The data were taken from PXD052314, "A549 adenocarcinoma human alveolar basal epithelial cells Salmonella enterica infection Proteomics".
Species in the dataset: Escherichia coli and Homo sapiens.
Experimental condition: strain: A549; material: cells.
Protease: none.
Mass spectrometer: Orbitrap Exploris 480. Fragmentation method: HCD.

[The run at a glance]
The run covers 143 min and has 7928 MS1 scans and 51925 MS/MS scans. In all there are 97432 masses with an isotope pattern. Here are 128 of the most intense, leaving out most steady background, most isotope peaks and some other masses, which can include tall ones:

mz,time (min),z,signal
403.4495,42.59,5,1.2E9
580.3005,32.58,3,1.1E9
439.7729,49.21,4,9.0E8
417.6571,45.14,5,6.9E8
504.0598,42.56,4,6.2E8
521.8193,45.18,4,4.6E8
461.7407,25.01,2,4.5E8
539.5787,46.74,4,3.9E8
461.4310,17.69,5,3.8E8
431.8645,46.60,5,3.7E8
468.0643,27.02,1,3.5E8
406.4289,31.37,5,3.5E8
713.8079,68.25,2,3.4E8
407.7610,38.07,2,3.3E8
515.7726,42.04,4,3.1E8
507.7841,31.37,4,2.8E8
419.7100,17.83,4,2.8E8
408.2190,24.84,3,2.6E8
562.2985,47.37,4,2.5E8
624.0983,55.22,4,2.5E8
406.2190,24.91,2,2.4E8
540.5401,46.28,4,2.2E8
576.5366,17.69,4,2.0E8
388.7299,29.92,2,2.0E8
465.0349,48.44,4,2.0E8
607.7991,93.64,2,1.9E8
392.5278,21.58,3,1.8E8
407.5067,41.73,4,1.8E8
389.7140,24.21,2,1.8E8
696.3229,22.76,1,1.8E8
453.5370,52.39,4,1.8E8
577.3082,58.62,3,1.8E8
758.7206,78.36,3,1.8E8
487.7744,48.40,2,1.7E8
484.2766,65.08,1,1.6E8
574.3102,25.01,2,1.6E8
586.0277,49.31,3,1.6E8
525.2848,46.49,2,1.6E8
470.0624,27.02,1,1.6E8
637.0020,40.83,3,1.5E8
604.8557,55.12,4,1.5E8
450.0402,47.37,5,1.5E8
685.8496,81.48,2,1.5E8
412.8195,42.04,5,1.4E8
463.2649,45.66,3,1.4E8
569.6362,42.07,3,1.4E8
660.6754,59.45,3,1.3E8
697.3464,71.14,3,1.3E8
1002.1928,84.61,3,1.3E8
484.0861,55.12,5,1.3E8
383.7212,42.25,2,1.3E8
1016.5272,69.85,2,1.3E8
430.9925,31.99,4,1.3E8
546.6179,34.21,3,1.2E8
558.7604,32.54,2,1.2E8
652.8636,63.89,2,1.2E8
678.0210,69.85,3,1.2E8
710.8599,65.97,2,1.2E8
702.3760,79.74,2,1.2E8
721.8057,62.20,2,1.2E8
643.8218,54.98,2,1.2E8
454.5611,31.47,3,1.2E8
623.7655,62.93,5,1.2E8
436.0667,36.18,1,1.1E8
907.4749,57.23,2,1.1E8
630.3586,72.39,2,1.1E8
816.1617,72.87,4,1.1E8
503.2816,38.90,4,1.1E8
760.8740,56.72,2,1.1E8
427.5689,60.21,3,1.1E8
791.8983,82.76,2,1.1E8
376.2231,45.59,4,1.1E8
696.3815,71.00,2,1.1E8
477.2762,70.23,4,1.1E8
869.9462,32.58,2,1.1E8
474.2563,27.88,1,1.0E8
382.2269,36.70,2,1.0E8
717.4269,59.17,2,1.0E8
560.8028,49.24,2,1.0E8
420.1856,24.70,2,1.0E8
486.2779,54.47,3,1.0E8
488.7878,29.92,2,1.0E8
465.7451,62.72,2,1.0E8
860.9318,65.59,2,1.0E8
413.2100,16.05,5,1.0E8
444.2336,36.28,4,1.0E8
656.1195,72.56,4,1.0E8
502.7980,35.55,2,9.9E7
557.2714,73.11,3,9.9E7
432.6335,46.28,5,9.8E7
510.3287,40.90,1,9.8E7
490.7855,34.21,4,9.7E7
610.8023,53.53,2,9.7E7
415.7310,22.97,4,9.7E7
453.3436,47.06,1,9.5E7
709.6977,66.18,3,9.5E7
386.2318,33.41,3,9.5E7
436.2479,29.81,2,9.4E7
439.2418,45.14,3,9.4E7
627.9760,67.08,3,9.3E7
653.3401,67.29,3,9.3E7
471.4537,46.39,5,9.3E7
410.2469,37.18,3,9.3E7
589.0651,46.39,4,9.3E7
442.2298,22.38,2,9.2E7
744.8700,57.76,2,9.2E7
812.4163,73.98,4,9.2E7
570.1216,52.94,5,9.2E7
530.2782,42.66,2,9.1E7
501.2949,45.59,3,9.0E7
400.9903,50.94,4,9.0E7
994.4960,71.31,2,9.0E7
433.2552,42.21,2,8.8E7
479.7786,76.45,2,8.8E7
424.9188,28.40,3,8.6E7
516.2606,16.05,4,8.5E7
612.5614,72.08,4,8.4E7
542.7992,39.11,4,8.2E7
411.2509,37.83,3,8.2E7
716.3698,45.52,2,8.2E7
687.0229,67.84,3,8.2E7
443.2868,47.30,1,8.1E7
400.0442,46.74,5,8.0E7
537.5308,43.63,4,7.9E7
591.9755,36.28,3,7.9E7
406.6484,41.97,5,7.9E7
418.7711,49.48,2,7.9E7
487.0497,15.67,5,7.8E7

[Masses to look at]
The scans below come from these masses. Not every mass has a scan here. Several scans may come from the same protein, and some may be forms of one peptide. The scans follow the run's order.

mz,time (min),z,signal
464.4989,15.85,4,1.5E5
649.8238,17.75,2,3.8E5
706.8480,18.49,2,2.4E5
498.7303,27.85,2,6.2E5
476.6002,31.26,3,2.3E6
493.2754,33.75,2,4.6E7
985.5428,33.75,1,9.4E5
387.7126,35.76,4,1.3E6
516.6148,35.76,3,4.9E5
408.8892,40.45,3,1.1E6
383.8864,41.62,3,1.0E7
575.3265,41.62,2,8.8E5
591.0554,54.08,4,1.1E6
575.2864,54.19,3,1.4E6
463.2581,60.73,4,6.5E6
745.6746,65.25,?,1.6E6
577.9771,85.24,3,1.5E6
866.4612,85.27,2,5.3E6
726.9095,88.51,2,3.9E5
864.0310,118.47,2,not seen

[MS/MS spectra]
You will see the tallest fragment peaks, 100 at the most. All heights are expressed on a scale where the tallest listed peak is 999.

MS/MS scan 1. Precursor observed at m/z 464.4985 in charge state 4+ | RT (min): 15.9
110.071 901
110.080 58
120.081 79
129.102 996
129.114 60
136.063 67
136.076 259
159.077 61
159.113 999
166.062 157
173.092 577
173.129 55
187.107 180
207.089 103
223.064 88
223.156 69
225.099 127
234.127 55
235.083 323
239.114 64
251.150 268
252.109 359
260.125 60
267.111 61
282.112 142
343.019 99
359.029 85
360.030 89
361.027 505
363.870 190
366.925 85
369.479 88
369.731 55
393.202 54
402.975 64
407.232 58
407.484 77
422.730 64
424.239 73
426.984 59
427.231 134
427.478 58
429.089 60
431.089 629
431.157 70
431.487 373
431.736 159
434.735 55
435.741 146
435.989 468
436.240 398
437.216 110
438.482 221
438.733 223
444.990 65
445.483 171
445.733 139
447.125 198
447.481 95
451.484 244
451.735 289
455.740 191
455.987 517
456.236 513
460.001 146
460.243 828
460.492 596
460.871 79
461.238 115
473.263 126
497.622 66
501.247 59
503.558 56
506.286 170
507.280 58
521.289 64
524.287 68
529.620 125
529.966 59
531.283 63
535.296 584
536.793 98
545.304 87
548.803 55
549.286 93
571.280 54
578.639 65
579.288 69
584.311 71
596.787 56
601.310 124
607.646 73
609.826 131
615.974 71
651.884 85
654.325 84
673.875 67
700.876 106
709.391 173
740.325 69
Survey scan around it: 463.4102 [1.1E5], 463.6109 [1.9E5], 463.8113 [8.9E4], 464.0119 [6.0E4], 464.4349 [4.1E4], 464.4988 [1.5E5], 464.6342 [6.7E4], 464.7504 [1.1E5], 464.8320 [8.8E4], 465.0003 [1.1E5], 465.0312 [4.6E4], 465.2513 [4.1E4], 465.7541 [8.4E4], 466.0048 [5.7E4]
Best hit: not identified

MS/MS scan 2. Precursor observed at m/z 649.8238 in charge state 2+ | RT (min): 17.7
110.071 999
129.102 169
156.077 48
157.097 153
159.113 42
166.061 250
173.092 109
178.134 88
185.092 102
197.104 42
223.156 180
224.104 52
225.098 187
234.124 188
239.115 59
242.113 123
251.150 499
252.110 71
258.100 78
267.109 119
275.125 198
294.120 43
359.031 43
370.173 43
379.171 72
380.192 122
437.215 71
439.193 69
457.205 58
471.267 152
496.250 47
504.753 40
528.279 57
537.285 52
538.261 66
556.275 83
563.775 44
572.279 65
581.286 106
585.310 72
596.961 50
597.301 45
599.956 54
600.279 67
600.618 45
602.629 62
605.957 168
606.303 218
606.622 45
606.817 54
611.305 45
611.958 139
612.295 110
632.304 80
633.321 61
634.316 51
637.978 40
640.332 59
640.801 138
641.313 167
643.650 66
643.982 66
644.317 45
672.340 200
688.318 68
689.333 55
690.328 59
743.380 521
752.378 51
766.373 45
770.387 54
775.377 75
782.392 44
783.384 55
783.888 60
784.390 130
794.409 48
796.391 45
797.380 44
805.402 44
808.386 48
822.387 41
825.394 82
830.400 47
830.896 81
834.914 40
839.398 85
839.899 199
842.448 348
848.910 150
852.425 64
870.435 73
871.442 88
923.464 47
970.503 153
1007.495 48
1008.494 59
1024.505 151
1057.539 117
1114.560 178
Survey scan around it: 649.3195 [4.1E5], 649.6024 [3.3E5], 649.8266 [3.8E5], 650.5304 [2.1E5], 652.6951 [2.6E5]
Best hit: SPGSQVASNPRQA - almost certain, 99%
Protein: 5'-3' exoribonuclease 2 (XRN2, Q9H0D6)
Assigned peaks:
y4: 471.267
y5: 585.310
y6: 672.340
y7: 743.380
y8: 842.448
y9: 970.503
y10: 1057.539
y11: 1114.560
b2: 185.092
b3: 242.113
b5: 457.205
b6: 556.275
y12-H2O 2+: 597.301
b3-H2O: 224.104
b5-H2O: 439.193
b6-H2O: 538.261
a2: 157.097
a6: 528.279
p-NH3 2+: 641.313
int PGSQ: 370.173

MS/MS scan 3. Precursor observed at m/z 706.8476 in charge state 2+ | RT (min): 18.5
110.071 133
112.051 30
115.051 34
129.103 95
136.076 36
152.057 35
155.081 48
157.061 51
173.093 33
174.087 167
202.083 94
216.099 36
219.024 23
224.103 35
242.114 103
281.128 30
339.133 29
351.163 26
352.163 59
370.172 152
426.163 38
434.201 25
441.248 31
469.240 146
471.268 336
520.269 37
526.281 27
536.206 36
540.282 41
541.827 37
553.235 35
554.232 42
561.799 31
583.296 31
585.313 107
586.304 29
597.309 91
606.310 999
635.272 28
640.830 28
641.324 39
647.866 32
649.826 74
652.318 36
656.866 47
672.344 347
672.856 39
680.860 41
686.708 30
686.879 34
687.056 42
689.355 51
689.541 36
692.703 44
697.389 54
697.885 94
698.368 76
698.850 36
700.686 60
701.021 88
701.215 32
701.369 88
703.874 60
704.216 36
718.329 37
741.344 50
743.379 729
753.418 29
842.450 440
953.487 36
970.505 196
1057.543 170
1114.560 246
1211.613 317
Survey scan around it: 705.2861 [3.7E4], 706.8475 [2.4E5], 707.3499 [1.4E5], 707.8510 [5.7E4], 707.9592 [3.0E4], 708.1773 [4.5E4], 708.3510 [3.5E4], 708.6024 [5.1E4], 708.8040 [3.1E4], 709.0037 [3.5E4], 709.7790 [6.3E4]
Relative to scan 2, this peptide measures about 114.05 Da heavier. Shared peaks include that scan's y4, y5, y6, y7, y8, y9, y10 and y11.
Best hit: NSPGSQVASNPRQA - almost certain, 99%
Protein: 5'-3' exoribonuclease 2 (XRN2, Q9H0D6)
Assigned peaks:
y4: 471.268
y5: 585.313
y6: 672.344
y7: 743.379
y8: 842.450
y9: 970.505
y10: 1057.543
y11: 1114.560
y12: 1211.613
y12 2+: 606.310
y13 2+: 649.826
b2: 202.083
b8: 741.344
y9-NH3: 953.487
y10-H2O 2+: 520.269
y12-H2O 2+: 597.309
b3-H2O: 281.128
b4-NH3: 339.133
b5-NH3: 426.163
b6-H2O: 553.235
a2: 174.087
int PG: 155.081
int SQ: 216.099
int SPG-H2O: 224.103
int SPG: 242.114
int PGSQ: 370.172
int PGSQV: 469.240

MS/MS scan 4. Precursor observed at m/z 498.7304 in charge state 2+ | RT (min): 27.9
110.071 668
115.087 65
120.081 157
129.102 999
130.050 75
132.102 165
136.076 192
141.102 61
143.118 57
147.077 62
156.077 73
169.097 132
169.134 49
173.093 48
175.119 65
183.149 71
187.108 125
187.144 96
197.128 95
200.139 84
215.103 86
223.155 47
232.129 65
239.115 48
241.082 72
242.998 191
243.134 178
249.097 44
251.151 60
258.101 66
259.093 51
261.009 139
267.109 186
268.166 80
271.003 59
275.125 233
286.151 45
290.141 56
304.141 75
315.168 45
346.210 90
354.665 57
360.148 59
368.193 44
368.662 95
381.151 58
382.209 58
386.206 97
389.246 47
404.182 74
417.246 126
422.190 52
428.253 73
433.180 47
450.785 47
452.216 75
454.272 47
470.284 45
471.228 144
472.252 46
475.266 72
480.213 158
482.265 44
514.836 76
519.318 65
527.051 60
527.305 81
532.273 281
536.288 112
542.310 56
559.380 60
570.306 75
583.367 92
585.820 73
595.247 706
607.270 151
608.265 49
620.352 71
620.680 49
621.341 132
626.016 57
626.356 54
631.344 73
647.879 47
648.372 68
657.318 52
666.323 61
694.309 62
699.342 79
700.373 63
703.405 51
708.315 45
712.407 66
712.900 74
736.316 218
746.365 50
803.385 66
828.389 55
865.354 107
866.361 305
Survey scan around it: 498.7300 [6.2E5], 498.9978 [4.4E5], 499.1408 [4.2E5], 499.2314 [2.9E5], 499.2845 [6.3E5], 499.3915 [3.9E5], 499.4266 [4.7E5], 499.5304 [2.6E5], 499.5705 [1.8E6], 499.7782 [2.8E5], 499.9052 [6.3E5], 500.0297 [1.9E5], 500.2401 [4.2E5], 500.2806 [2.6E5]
Best hit: HHFGQEEL - about even, 45%
Protein: Protein NDRG3 (NDRG3, Q9UGV2), if the peptide is right
Assigned peaks:
y1: 132.102
b2: 275.125
b3: 422.190
b5: 607.270
b5 2+: 304.141
b6: 736.316
b6 2+: 368.662
b7: 865.354
b7 2+: 433.180
y2-H2O: 243.134
b3-H2O: 404.182
b6-NH3 2+: 360.148
H immonium: 110.071
F immonium: 120.081
Probable second peptide in the scan: HEGGVDVGDVDAKAQ, charge 3, m/z 499.57; its peaks: y1 147.077, b2 267.109, y3 346.210, b4 381.151, y4 417.246, y5 532.273, b6 595.247, y6 631.344, y7 746.365, y8 803.385, b9 866.361

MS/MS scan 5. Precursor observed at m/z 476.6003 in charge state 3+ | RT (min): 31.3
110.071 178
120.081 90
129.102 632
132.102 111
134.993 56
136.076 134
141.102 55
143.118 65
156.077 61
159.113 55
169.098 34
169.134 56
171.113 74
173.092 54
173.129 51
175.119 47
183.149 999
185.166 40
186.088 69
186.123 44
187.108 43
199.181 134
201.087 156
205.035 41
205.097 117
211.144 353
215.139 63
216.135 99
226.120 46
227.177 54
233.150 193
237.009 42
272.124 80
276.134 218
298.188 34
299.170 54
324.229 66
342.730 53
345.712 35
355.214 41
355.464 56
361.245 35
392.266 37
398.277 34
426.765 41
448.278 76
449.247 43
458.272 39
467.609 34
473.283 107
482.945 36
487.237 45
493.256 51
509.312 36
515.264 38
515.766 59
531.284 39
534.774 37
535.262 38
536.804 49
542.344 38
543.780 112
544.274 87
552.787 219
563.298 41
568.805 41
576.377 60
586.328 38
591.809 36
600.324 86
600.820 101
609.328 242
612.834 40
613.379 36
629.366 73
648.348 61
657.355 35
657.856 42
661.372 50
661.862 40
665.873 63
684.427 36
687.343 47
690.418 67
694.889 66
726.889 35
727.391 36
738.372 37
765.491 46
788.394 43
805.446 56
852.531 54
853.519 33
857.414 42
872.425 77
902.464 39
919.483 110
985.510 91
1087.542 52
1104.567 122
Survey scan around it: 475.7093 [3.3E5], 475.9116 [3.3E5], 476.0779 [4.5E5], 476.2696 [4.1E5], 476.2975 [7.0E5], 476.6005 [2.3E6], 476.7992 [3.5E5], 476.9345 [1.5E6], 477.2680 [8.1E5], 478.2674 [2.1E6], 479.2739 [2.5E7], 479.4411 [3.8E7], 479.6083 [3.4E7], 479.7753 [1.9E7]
Best hit: PILGQNDNKSKTL - almost certain, 99%
Protein: Protein NDRG3 (NDRG3, Q9UGV2)
Assigned peaks:
y1: 132.102
y2: 233.150
y3: 361.245
y4: 448.278
y5: 576.377
y6: 690.418
y6 2+: 345.712
y7: 805.446
y8: 919.483
y10: 1104.567
y10 2+: 552.787
y11 2+: 609.328
y12 2+: 665.873
b2: 211.144
b3: 324.229
b5: 509.312
b7: 738.372
y2-H2O: 215.139
y8-NH3: 902.464
y9-H2O 2+: 515.264
y9-NH3 2+: 515.766
y10-NH3: 1087.542
y10-H2O 2+: 543.780
y10-NH3 2+: 544.274
y11-H2O 2+: 600.324
y11-NH3 2+: 600.820
y12-NH3 2+: 657.355
a2: 183.149
int LG-CO: 143.118
int LG: 171.113
int GQ: 186.088
int IL-CO: 199.181
int KS: 216.135
int IL: 227.177
int LGQ: 299.170
int NKSK: 458.272
y12-NH3 2+ iso1: 657.856

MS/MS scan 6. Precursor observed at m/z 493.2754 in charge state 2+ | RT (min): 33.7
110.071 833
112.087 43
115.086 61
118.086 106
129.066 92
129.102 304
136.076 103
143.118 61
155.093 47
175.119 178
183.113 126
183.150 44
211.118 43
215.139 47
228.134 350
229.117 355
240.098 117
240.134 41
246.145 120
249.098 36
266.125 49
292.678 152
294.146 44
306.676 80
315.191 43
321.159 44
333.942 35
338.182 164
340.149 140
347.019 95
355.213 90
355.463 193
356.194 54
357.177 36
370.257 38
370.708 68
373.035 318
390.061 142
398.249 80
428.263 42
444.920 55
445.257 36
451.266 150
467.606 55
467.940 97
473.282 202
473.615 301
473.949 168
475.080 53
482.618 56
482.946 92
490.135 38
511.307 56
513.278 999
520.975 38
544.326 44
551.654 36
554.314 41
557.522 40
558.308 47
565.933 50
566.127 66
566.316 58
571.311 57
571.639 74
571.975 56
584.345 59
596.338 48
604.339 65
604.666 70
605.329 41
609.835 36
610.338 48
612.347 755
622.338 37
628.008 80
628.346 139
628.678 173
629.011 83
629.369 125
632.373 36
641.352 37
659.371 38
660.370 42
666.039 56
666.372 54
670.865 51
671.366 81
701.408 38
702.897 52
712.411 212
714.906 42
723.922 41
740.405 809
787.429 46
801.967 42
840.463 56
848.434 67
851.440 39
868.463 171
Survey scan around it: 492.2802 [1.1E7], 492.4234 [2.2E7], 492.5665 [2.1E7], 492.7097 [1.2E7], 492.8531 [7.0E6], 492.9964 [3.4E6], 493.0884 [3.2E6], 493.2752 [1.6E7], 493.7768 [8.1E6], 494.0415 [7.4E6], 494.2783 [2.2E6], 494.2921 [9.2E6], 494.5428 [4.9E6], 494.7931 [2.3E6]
Best hit: ARGIDVQQV - highly likely, 90%; alternatively DLQRLNQV - less likely, 5%
The fragments do not clearly separate these candidates.
Assigned peaks, taking the likeliest candidate:
y1: 118.086
y2: 246.145
b4: 398.249
b5: 513.278
b6: 612.347
b6 2+: 306.676
b7: 740.405
b7 2+: 370.708
b8: 868.463
y2-H2O: 228.134
y2-NH3: 229.117
y3-H2O: 356.194
y3-NH3: 357.177
b2-NH3: 211.118
b8-NH3: 851.440
a4: 370.257
a7: 712.411
a8: 840.463
R-NH3 immonium: 112.087

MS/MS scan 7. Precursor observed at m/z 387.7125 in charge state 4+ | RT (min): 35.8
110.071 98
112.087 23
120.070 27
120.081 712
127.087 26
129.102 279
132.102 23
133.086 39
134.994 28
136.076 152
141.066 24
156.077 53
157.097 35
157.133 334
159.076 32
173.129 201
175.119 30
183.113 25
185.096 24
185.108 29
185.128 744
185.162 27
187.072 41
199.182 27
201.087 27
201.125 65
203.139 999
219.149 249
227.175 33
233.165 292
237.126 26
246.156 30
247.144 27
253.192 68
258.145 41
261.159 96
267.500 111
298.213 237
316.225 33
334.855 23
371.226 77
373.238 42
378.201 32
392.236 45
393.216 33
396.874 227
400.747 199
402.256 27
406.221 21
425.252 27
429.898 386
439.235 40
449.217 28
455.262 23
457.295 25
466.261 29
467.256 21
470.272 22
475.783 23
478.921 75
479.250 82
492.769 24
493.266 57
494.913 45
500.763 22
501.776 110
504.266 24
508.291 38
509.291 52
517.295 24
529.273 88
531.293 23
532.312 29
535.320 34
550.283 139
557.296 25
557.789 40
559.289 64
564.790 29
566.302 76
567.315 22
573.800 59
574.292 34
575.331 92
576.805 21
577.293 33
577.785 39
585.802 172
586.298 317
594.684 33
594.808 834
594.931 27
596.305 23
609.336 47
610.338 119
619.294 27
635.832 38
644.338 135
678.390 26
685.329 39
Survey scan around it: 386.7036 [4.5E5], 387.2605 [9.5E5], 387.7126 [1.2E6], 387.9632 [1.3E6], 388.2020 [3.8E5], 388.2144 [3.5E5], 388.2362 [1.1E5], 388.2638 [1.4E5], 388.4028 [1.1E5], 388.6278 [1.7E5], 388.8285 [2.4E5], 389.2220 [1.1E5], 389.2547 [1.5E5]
Best hit: LFVGESDIRERRA - almost certain, 99%
Protein: HCLS1-binding protein 3 (HS1BP3, Q53T59)
Assigned peaks:
y2: 246.156
y3: 402.256
y4: 531.293
y6 2+: 400.747
y6 3+: 267.500
y8 2+: 501.776
y8 3+: 334.855
y9 2+: 566.302
y10 2+: 594.808
y10 3+: 396.874
y11 2+: 644.338
y11 3+: 429.898
y12 3+: 478.921
b2: 261.159
b10 2+: 573.800
y6-NH3 2+: 392.236
y8-H2O 2+: 492.769
y8-NH3 2+: 493.266
y9-H2O 2+: 557.296
y9-NH3 2+: 557.789
y10-H2O 2+: 585.802
y10-NH3 2+: 586.298
y11-NH3 2+: 635.832
b9-NH3 2+: 500.763
b10-H2O 2+: 564.790
a2: 233.165
int VG-CO: 129.102
int VG: 157.097
int GE-CO: 159.076
int GE: 187.072
int FV-CO: 219.149
int FV: 247.144
R-NH3 immonium: 112.087
F immonium: 120.081

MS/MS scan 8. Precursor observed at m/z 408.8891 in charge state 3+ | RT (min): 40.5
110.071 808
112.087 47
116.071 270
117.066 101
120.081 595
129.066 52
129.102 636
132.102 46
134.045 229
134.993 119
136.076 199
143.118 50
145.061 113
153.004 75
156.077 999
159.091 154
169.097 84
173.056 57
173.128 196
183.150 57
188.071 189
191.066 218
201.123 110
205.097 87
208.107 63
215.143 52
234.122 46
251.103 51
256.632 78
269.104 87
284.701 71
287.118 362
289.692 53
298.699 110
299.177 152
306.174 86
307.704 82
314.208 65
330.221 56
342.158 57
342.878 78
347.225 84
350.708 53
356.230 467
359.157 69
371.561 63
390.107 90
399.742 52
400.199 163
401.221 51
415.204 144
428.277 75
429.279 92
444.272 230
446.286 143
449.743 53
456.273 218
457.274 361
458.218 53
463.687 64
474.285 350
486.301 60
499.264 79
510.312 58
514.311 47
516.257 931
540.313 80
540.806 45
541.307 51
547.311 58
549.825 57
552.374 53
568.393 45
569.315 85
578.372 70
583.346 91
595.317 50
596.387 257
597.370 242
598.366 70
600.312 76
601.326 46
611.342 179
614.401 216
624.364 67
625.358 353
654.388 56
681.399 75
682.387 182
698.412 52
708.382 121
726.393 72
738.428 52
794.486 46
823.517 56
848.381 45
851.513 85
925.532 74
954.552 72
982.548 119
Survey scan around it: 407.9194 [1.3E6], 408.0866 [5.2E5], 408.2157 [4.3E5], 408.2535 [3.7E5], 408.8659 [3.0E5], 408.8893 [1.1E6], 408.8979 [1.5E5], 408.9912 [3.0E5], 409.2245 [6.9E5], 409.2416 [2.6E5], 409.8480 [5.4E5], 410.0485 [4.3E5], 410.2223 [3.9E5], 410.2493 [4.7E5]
Best hit: SGNRPLTVIMH - almost certain, 99%
Protein: 3',5'-cyclic-AMP phosphodiesterase 4D (PDE4D, Q08499)
Assigned peaks:
y1: 156.077
y2: 287.118
y3: 400.199
y4: 499.264
y5: 600.312
y9 2+: 540.806
y10 2+: 569.315
b2: 145.061
b4: 415.204
b4 2+: 208.107
b5 2+: 256.632
b7: 726.393
b7-H2O: 708.382
a2: 117.066
int LTV: 314.208
H immonium: 110.071
R-NH3 immonium: 112.087
y9 2+ iso1: 541.307

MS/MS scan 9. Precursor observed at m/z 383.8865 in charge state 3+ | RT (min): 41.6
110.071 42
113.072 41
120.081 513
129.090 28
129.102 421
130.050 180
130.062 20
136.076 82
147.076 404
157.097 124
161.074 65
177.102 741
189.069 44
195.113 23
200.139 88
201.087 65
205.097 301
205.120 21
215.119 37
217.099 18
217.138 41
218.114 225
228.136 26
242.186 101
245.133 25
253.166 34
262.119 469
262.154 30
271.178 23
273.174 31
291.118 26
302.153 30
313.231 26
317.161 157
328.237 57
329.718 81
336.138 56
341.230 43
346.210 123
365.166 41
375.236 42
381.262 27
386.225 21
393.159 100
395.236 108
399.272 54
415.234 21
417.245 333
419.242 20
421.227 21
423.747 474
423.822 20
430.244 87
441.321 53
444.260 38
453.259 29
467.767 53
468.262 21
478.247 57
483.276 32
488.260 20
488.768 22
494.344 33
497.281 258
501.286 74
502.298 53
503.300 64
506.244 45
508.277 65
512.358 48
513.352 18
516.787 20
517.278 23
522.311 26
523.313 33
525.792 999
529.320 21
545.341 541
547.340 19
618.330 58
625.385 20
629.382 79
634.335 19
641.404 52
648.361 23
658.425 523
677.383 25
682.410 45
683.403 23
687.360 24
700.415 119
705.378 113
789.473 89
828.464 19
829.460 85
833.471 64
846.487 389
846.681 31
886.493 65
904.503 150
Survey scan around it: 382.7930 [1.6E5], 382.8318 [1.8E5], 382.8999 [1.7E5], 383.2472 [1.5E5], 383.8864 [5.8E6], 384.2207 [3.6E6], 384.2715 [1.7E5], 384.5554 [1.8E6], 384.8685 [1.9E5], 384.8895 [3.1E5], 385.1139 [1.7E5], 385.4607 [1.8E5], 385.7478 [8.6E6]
Best hit: VGFGMLKAKAQ - almost certain, 99%
Protein: Ragulator complex protein LAMTOR2 (LAMTOR2, Q9Y2Q5)
Assigned peaks:
y1: 147.076
y2: 218.114
y3: 346.210
y4: 417.245
y5: 545.341
y5 2+: 273.174
y6: 658.425
y6 2+: 329.718
y7: 789.473
y7 2+: 395.236
y8: 846.487
y8 2+: 423.747
y9 2+: 497.281
y10 2+: 525.792
b2: 157.097
y1-NH3: 130.050
y2-NH3: 201.087
y6-NH3: 641.404
y8-NH3: 829.460
y8-NH3 2+: 415.234
y9-NH3 2+: 488.768
y10-NH3 2+: 517.278
a2: 129.102
int GM-CO: 161.074
int GF-CO: 177.102
int GM: 189.069
int KA: 200.139
int GF: 205.097
int ML-CO: 217.138
int LK: 242.186
int ML: 245.133
int GFG: 262.119
int AKA: 271.178
int GML: 302.153
int KAK: 328.237
int FGM: 336.138
int GFGM: 393.159
int KAKA: 399.272
int LKAK: 441.321
F immonium: 120.081

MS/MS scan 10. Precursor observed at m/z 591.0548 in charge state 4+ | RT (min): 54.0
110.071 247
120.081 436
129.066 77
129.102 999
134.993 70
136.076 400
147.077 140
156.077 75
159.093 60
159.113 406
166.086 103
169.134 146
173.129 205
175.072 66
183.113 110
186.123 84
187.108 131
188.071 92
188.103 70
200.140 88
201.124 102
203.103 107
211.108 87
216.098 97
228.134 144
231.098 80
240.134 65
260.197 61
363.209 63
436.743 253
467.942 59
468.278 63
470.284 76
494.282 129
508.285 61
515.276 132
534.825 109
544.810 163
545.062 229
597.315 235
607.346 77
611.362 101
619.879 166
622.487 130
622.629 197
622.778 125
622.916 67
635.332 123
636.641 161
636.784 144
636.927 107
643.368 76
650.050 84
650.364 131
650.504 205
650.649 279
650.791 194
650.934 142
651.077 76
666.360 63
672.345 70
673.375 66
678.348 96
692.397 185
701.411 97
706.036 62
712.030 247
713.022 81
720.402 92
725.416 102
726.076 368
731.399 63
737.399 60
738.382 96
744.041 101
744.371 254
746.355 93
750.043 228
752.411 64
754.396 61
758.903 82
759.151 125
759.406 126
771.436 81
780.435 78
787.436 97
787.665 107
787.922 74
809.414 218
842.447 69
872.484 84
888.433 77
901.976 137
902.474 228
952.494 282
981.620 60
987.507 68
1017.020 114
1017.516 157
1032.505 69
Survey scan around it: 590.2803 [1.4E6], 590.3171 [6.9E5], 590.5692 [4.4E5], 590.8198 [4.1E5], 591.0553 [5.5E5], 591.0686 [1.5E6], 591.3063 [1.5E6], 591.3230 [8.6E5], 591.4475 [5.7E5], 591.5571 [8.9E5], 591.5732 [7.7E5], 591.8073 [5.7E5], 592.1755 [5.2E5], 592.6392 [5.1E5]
Best hit: none found

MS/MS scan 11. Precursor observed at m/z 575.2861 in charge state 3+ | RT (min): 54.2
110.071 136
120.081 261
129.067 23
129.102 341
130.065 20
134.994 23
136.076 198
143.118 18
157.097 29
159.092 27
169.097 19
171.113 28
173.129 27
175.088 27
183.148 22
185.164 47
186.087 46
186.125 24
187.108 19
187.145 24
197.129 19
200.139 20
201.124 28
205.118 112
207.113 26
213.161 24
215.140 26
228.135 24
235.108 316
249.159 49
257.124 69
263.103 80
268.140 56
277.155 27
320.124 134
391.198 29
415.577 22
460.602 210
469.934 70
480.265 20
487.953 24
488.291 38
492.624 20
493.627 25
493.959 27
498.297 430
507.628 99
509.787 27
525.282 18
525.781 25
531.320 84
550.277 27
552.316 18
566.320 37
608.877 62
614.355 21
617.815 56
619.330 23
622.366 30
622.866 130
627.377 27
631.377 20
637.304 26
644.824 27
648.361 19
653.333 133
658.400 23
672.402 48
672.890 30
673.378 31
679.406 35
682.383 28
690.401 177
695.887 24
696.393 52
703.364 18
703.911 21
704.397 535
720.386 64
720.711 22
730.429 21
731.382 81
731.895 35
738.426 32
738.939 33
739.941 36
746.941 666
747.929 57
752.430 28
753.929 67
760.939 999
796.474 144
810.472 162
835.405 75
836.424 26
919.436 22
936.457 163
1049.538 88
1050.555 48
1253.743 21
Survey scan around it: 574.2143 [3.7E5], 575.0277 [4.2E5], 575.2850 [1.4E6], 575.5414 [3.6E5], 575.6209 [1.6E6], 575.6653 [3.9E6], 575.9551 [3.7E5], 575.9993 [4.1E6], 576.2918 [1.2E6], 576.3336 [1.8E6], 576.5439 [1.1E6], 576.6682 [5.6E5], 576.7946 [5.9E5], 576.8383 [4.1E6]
Best hit: DFGVAGQLTDTMAKRN - almost certain, 99%
Protein: Serine/threonine-protein kinase 3 (STK3, Q13188) (or a close relative)
Assigned peaks:
y4: 488.291
y5: 619.330
y6: 720.386
y7: 835.405
y8: 936.457
y9: 1049.538
y9 2+: 525.282
y11 2+: 617.815
y12 2+: 653.333
y14 2+: 731.382
b2: 263.103
b3: 320.124
y6-NH3: 703.364
y8-NH3: 919.436
y12-NH3 2+: 644.824
a2: 235.108
F immonium: 120.081

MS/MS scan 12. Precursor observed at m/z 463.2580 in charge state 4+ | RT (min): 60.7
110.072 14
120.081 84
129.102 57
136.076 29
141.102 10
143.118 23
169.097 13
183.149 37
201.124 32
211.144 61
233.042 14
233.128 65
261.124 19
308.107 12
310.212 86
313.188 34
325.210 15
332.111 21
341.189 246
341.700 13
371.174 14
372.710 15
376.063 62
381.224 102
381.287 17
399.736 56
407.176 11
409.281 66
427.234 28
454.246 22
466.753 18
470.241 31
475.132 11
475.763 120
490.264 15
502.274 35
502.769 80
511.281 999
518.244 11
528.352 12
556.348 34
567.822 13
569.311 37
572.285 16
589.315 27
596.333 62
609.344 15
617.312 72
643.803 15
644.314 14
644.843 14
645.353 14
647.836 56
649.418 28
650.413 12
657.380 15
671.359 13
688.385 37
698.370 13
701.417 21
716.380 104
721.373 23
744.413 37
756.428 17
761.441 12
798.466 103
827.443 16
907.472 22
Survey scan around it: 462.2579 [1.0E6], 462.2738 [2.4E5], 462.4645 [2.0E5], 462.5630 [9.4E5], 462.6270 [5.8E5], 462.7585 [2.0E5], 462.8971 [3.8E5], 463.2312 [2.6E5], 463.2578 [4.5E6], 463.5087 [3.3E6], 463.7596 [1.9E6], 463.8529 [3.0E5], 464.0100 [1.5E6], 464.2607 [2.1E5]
Best hit: PLVVFCGLPYSGKSRRA - almost certain, 99%
Protein: Protein KTI12 homolog (KTI12, Q96EK9)
Assigned peaks:
y7: 761.441
y7 2+: 381.224
y9 2+: 511.281
y9 3+: 341.189
y10 2+: 567.822
y11 2+: 596.333
y12 2+: 647.836
y13 2+: 721.373
b2: 211.144
b3: 310.212
b4: 409.281
b5: 556.348
b7: 716.380
y6-NH3: 657.380
y7-NH3: 744.413
y7-NH3 2+: 372.710
y8-NH3: 907.472
y8-NH3 2+: 454.246
y9-H2O 2+: 502.274
y9-NH3 2+: 502.769
b7-H2O: 698.370
a2: 183.149
a4: 381.287
a5: 528.352
a7: 688.385
int PY-CO: 233.128
int PY: 261.124
int FCG: 308.107
int CGLP: 371.174
int VFCG: 407.176
F immonium: 120.081
Y immonium: 136.076

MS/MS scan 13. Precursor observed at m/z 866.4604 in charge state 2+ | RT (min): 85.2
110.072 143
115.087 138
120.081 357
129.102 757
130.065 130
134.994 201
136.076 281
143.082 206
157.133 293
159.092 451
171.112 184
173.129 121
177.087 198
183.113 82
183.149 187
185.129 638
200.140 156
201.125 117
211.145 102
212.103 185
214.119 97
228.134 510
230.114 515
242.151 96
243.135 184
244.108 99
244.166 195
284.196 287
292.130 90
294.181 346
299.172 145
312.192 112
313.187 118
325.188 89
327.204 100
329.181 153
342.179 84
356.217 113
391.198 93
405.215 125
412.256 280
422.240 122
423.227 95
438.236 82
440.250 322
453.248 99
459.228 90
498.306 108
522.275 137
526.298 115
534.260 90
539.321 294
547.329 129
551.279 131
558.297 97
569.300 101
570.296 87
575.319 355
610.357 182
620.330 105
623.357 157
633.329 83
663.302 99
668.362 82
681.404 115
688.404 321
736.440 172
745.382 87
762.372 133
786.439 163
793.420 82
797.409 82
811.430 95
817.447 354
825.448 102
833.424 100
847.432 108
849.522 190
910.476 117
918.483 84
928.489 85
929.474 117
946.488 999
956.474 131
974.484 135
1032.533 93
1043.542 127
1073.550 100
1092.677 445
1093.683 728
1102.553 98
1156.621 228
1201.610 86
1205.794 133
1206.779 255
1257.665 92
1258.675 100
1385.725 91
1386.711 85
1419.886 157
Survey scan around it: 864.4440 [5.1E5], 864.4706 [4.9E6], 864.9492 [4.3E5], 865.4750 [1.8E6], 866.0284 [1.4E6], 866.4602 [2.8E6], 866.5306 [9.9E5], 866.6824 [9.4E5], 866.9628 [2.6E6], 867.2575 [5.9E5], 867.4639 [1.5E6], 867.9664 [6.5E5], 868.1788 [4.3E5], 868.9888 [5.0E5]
Best hit: ALVQYLEEPLTQVAAS - almost certain, 99%
Protein: Ragulator complex protein LAMTOR2 (LAMTOR2, Q9Y2Q5)
Assigned peaks:
y2: 177.087
y8: 786.439
b2: 185.129
b3: 284.196
b4: 412.256
b5: 575.319
b6: 688.404
b7: 817.447
b8: 946.488
b9: 1043.542
b10: 1156.621
b11: 1257.665
b12: 1385.725
y3-H2O: 230.114
y4-H2O: 329.181
b5-NH3: 558.297
a2: 157.133
int VAA: 242.151
int PLT-H2O: 294.181
int QVA: 299.172
int PLT: 312.192
int VQY: 391.198
int QYL: 405.215
int PLTQ: 440.250
int QYLE: 534.260
int PLTQV: 539.321
int PLTQVA: 610.357
Y immonium: 136.076
b11 iso1: 1258.675

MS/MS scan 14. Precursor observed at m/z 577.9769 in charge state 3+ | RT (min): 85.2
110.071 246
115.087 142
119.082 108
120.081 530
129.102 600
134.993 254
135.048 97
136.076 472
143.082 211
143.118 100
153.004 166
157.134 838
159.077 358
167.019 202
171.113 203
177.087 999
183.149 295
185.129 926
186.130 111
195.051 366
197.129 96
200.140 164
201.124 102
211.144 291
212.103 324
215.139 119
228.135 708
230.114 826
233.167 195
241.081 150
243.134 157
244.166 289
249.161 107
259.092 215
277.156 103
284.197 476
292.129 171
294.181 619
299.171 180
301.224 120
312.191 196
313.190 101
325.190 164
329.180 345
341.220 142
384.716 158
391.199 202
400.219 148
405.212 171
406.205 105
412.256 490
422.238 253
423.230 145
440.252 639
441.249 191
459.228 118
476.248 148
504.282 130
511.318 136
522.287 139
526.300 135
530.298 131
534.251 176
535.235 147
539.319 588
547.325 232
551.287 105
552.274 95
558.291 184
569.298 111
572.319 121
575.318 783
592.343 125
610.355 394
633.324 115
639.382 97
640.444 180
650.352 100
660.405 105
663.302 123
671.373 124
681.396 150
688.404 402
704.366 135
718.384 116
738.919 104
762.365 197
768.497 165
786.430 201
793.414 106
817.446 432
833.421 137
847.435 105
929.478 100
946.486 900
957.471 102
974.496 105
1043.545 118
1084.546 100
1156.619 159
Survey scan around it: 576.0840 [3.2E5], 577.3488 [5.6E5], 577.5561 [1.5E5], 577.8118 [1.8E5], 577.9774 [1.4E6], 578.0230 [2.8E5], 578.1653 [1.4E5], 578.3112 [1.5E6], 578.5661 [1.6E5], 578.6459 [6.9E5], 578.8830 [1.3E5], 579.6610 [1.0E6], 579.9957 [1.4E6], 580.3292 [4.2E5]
The same neutral mass as scan 13, in a different charge state and at about the same time. The peaks in common include scan 13's b5, b6, b7, b8, b9, b10, y2 and y8.
Best hit: ALVQYLEEPLTQVAAS - almost certain, 99%
Protein: Ragulator complex protein LAMTOR2 (LAMTOR2, Q9Y2Q5)
Assigned peaks:
y2: 177.087
y8: 786.430
b2: 185.129
b3: 284.197
b4: 412.256
b5: 575.318
b6: 688.404
b7: 817.446
b8: 946.486
b9: 1043.545
b10: 1156.619
y2-H2O: 159.077
y3-H2O: 230.114
y4-H2O: 329.180
b5-NH3: 558.291
b6-NH3: 671.373
a2: 157.134
a5: 547.325
a6: 660.405
int PLT-H2O: 294.181
int QVA: 299.171
int PLT: 312.191
int LVQ: 341.220
int VQY: 391.199
int TQVA: 400.219
int QYL: 405.212
int PLTQ: 440.252
int LVQY: 504.282
int PLTQV: 539.319
int PLTQVA: 610.355
Y immonium: 136.076
b2 iso1: 186.130

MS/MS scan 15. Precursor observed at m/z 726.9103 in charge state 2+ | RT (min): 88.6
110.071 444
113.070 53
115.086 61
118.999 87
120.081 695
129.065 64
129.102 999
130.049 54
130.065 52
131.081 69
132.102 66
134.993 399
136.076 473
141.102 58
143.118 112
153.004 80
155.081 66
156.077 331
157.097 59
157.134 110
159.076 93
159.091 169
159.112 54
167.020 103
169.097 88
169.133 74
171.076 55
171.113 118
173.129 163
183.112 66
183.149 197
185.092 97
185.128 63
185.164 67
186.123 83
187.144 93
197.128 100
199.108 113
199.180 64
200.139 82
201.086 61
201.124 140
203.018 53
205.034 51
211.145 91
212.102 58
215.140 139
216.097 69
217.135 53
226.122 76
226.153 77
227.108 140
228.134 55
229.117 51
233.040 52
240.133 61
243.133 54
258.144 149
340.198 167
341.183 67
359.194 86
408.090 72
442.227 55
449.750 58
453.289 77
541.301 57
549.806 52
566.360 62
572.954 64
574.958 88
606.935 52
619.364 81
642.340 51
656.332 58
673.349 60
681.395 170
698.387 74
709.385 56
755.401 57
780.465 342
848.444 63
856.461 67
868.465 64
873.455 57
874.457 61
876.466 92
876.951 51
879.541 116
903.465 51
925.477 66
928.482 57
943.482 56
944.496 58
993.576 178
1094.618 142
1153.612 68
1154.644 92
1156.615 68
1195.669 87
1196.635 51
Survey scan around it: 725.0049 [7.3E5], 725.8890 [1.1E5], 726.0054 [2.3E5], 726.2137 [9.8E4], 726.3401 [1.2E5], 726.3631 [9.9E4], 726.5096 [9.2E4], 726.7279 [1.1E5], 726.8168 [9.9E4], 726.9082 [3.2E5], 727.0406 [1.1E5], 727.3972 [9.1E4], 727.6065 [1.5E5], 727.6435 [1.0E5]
Best hit: SGLTTNVVDIILAH - highly likely, 90%
Protein: Protein NDRG3 (NDRG3, Q9UGV2)
Assigned peaks:
y1: 156.077
y3: 340.198
y4: 453.289
y5: 566.360
y6: 681.395
y7: 780.465
y8: 879.541
y9: 993.576
y10: 1094.618
y11: 1195.669
b3: 258.144
b4: 359.194
b7: 673.349
b3-H2O: 240.133
b4-H2O: 341.183
b5-H2O: 442.227
b7-NH3: 656.332
b8-NH3: 755.401
H immonium: 110.071

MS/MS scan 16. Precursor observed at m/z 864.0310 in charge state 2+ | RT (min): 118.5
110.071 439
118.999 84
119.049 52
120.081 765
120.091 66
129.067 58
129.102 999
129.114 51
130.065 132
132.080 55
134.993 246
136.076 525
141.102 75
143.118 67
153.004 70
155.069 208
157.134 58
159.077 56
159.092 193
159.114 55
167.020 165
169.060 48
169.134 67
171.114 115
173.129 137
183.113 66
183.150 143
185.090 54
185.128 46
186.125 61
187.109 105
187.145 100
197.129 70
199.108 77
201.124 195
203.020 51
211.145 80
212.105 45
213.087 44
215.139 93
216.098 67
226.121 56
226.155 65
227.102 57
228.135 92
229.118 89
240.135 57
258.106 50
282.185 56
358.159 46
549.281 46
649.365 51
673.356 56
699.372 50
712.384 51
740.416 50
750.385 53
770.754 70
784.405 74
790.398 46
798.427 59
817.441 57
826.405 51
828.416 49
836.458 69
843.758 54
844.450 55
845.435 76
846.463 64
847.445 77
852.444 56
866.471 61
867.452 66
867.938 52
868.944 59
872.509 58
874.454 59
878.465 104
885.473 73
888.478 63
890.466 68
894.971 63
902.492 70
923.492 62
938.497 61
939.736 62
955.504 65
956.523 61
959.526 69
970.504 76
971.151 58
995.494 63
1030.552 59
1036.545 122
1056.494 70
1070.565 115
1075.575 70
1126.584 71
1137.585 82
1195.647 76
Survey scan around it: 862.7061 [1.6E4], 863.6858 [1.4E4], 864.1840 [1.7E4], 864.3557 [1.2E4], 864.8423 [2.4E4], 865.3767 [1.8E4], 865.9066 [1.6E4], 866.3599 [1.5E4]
Best hit: unknown

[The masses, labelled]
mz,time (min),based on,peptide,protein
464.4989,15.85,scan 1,unknown,-
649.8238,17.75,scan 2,SPGSQVASNPRQA,XRN2
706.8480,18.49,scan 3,NSPGSQVASNPRQA,XRN2
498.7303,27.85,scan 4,HHFGQEEL (only a guess),"NDRG3, if the peptide is right"
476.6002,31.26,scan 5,PILGQNDNKSKTL,NDRG3
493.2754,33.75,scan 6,ARGIDVQQV,-
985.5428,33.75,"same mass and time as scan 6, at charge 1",ARGIDVQQV,-
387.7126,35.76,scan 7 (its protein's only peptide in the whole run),LFVGESDIRERRA,HS1BP3 (rests on one peptide)
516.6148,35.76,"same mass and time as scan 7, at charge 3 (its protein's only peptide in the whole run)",LFVGESDIRERRA,HS1BP3 (rests on one peptide)
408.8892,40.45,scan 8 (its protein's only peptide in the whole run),SGNRPLTVIMH,PDE4D (rests on one peptide)
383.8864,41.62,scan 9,VGFGMLKAKAQ,LAMTOR2
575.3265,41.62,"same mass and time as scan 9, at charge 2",VGFGMLKAKAQ,LAMTOR2
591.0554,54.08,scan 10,unknown,-
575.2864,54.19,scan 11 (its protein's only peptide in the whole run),DFGVAGQLTDTMAKRN,STK3 (or a close relative) (rests on one peptide)
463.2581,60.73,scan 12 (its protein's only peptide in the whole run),PLVVFCGLPYSGKSRRA,KTI12 (rests on one peptide)
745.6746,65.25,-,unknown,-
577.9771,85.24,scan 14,ALVQYLEEPLTQVAAS,LAMTOR2
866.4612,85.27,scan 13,ALVQYLEEPLTQVAAS,LAMTOR2
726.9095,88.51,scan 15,SGLTTNVVDIILAH,NDRG3
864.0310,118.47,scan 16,unknown,-

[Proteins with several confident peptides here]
- Scans 2 and 3: 2 peptides of 5'-3' exoribonuclease 2 (XRN2, Q9H0D6). These scans cover residues 447-460 of its 950 residues.
- Scans 5 and 15: 2 peptides of Protein NDRG3 (NDRG3, Q9UGV2). These scans cover residues 179-192 and 240-252 of its 375 residues. Scan 4 may belong here too.
- Scans 9, 13 and 14: 2 peptides of Ragulator complex protein LAMTOR2 (LAMTOR2, Q9Y2Q5). These scans cover residues 99-125 of its 125 residues.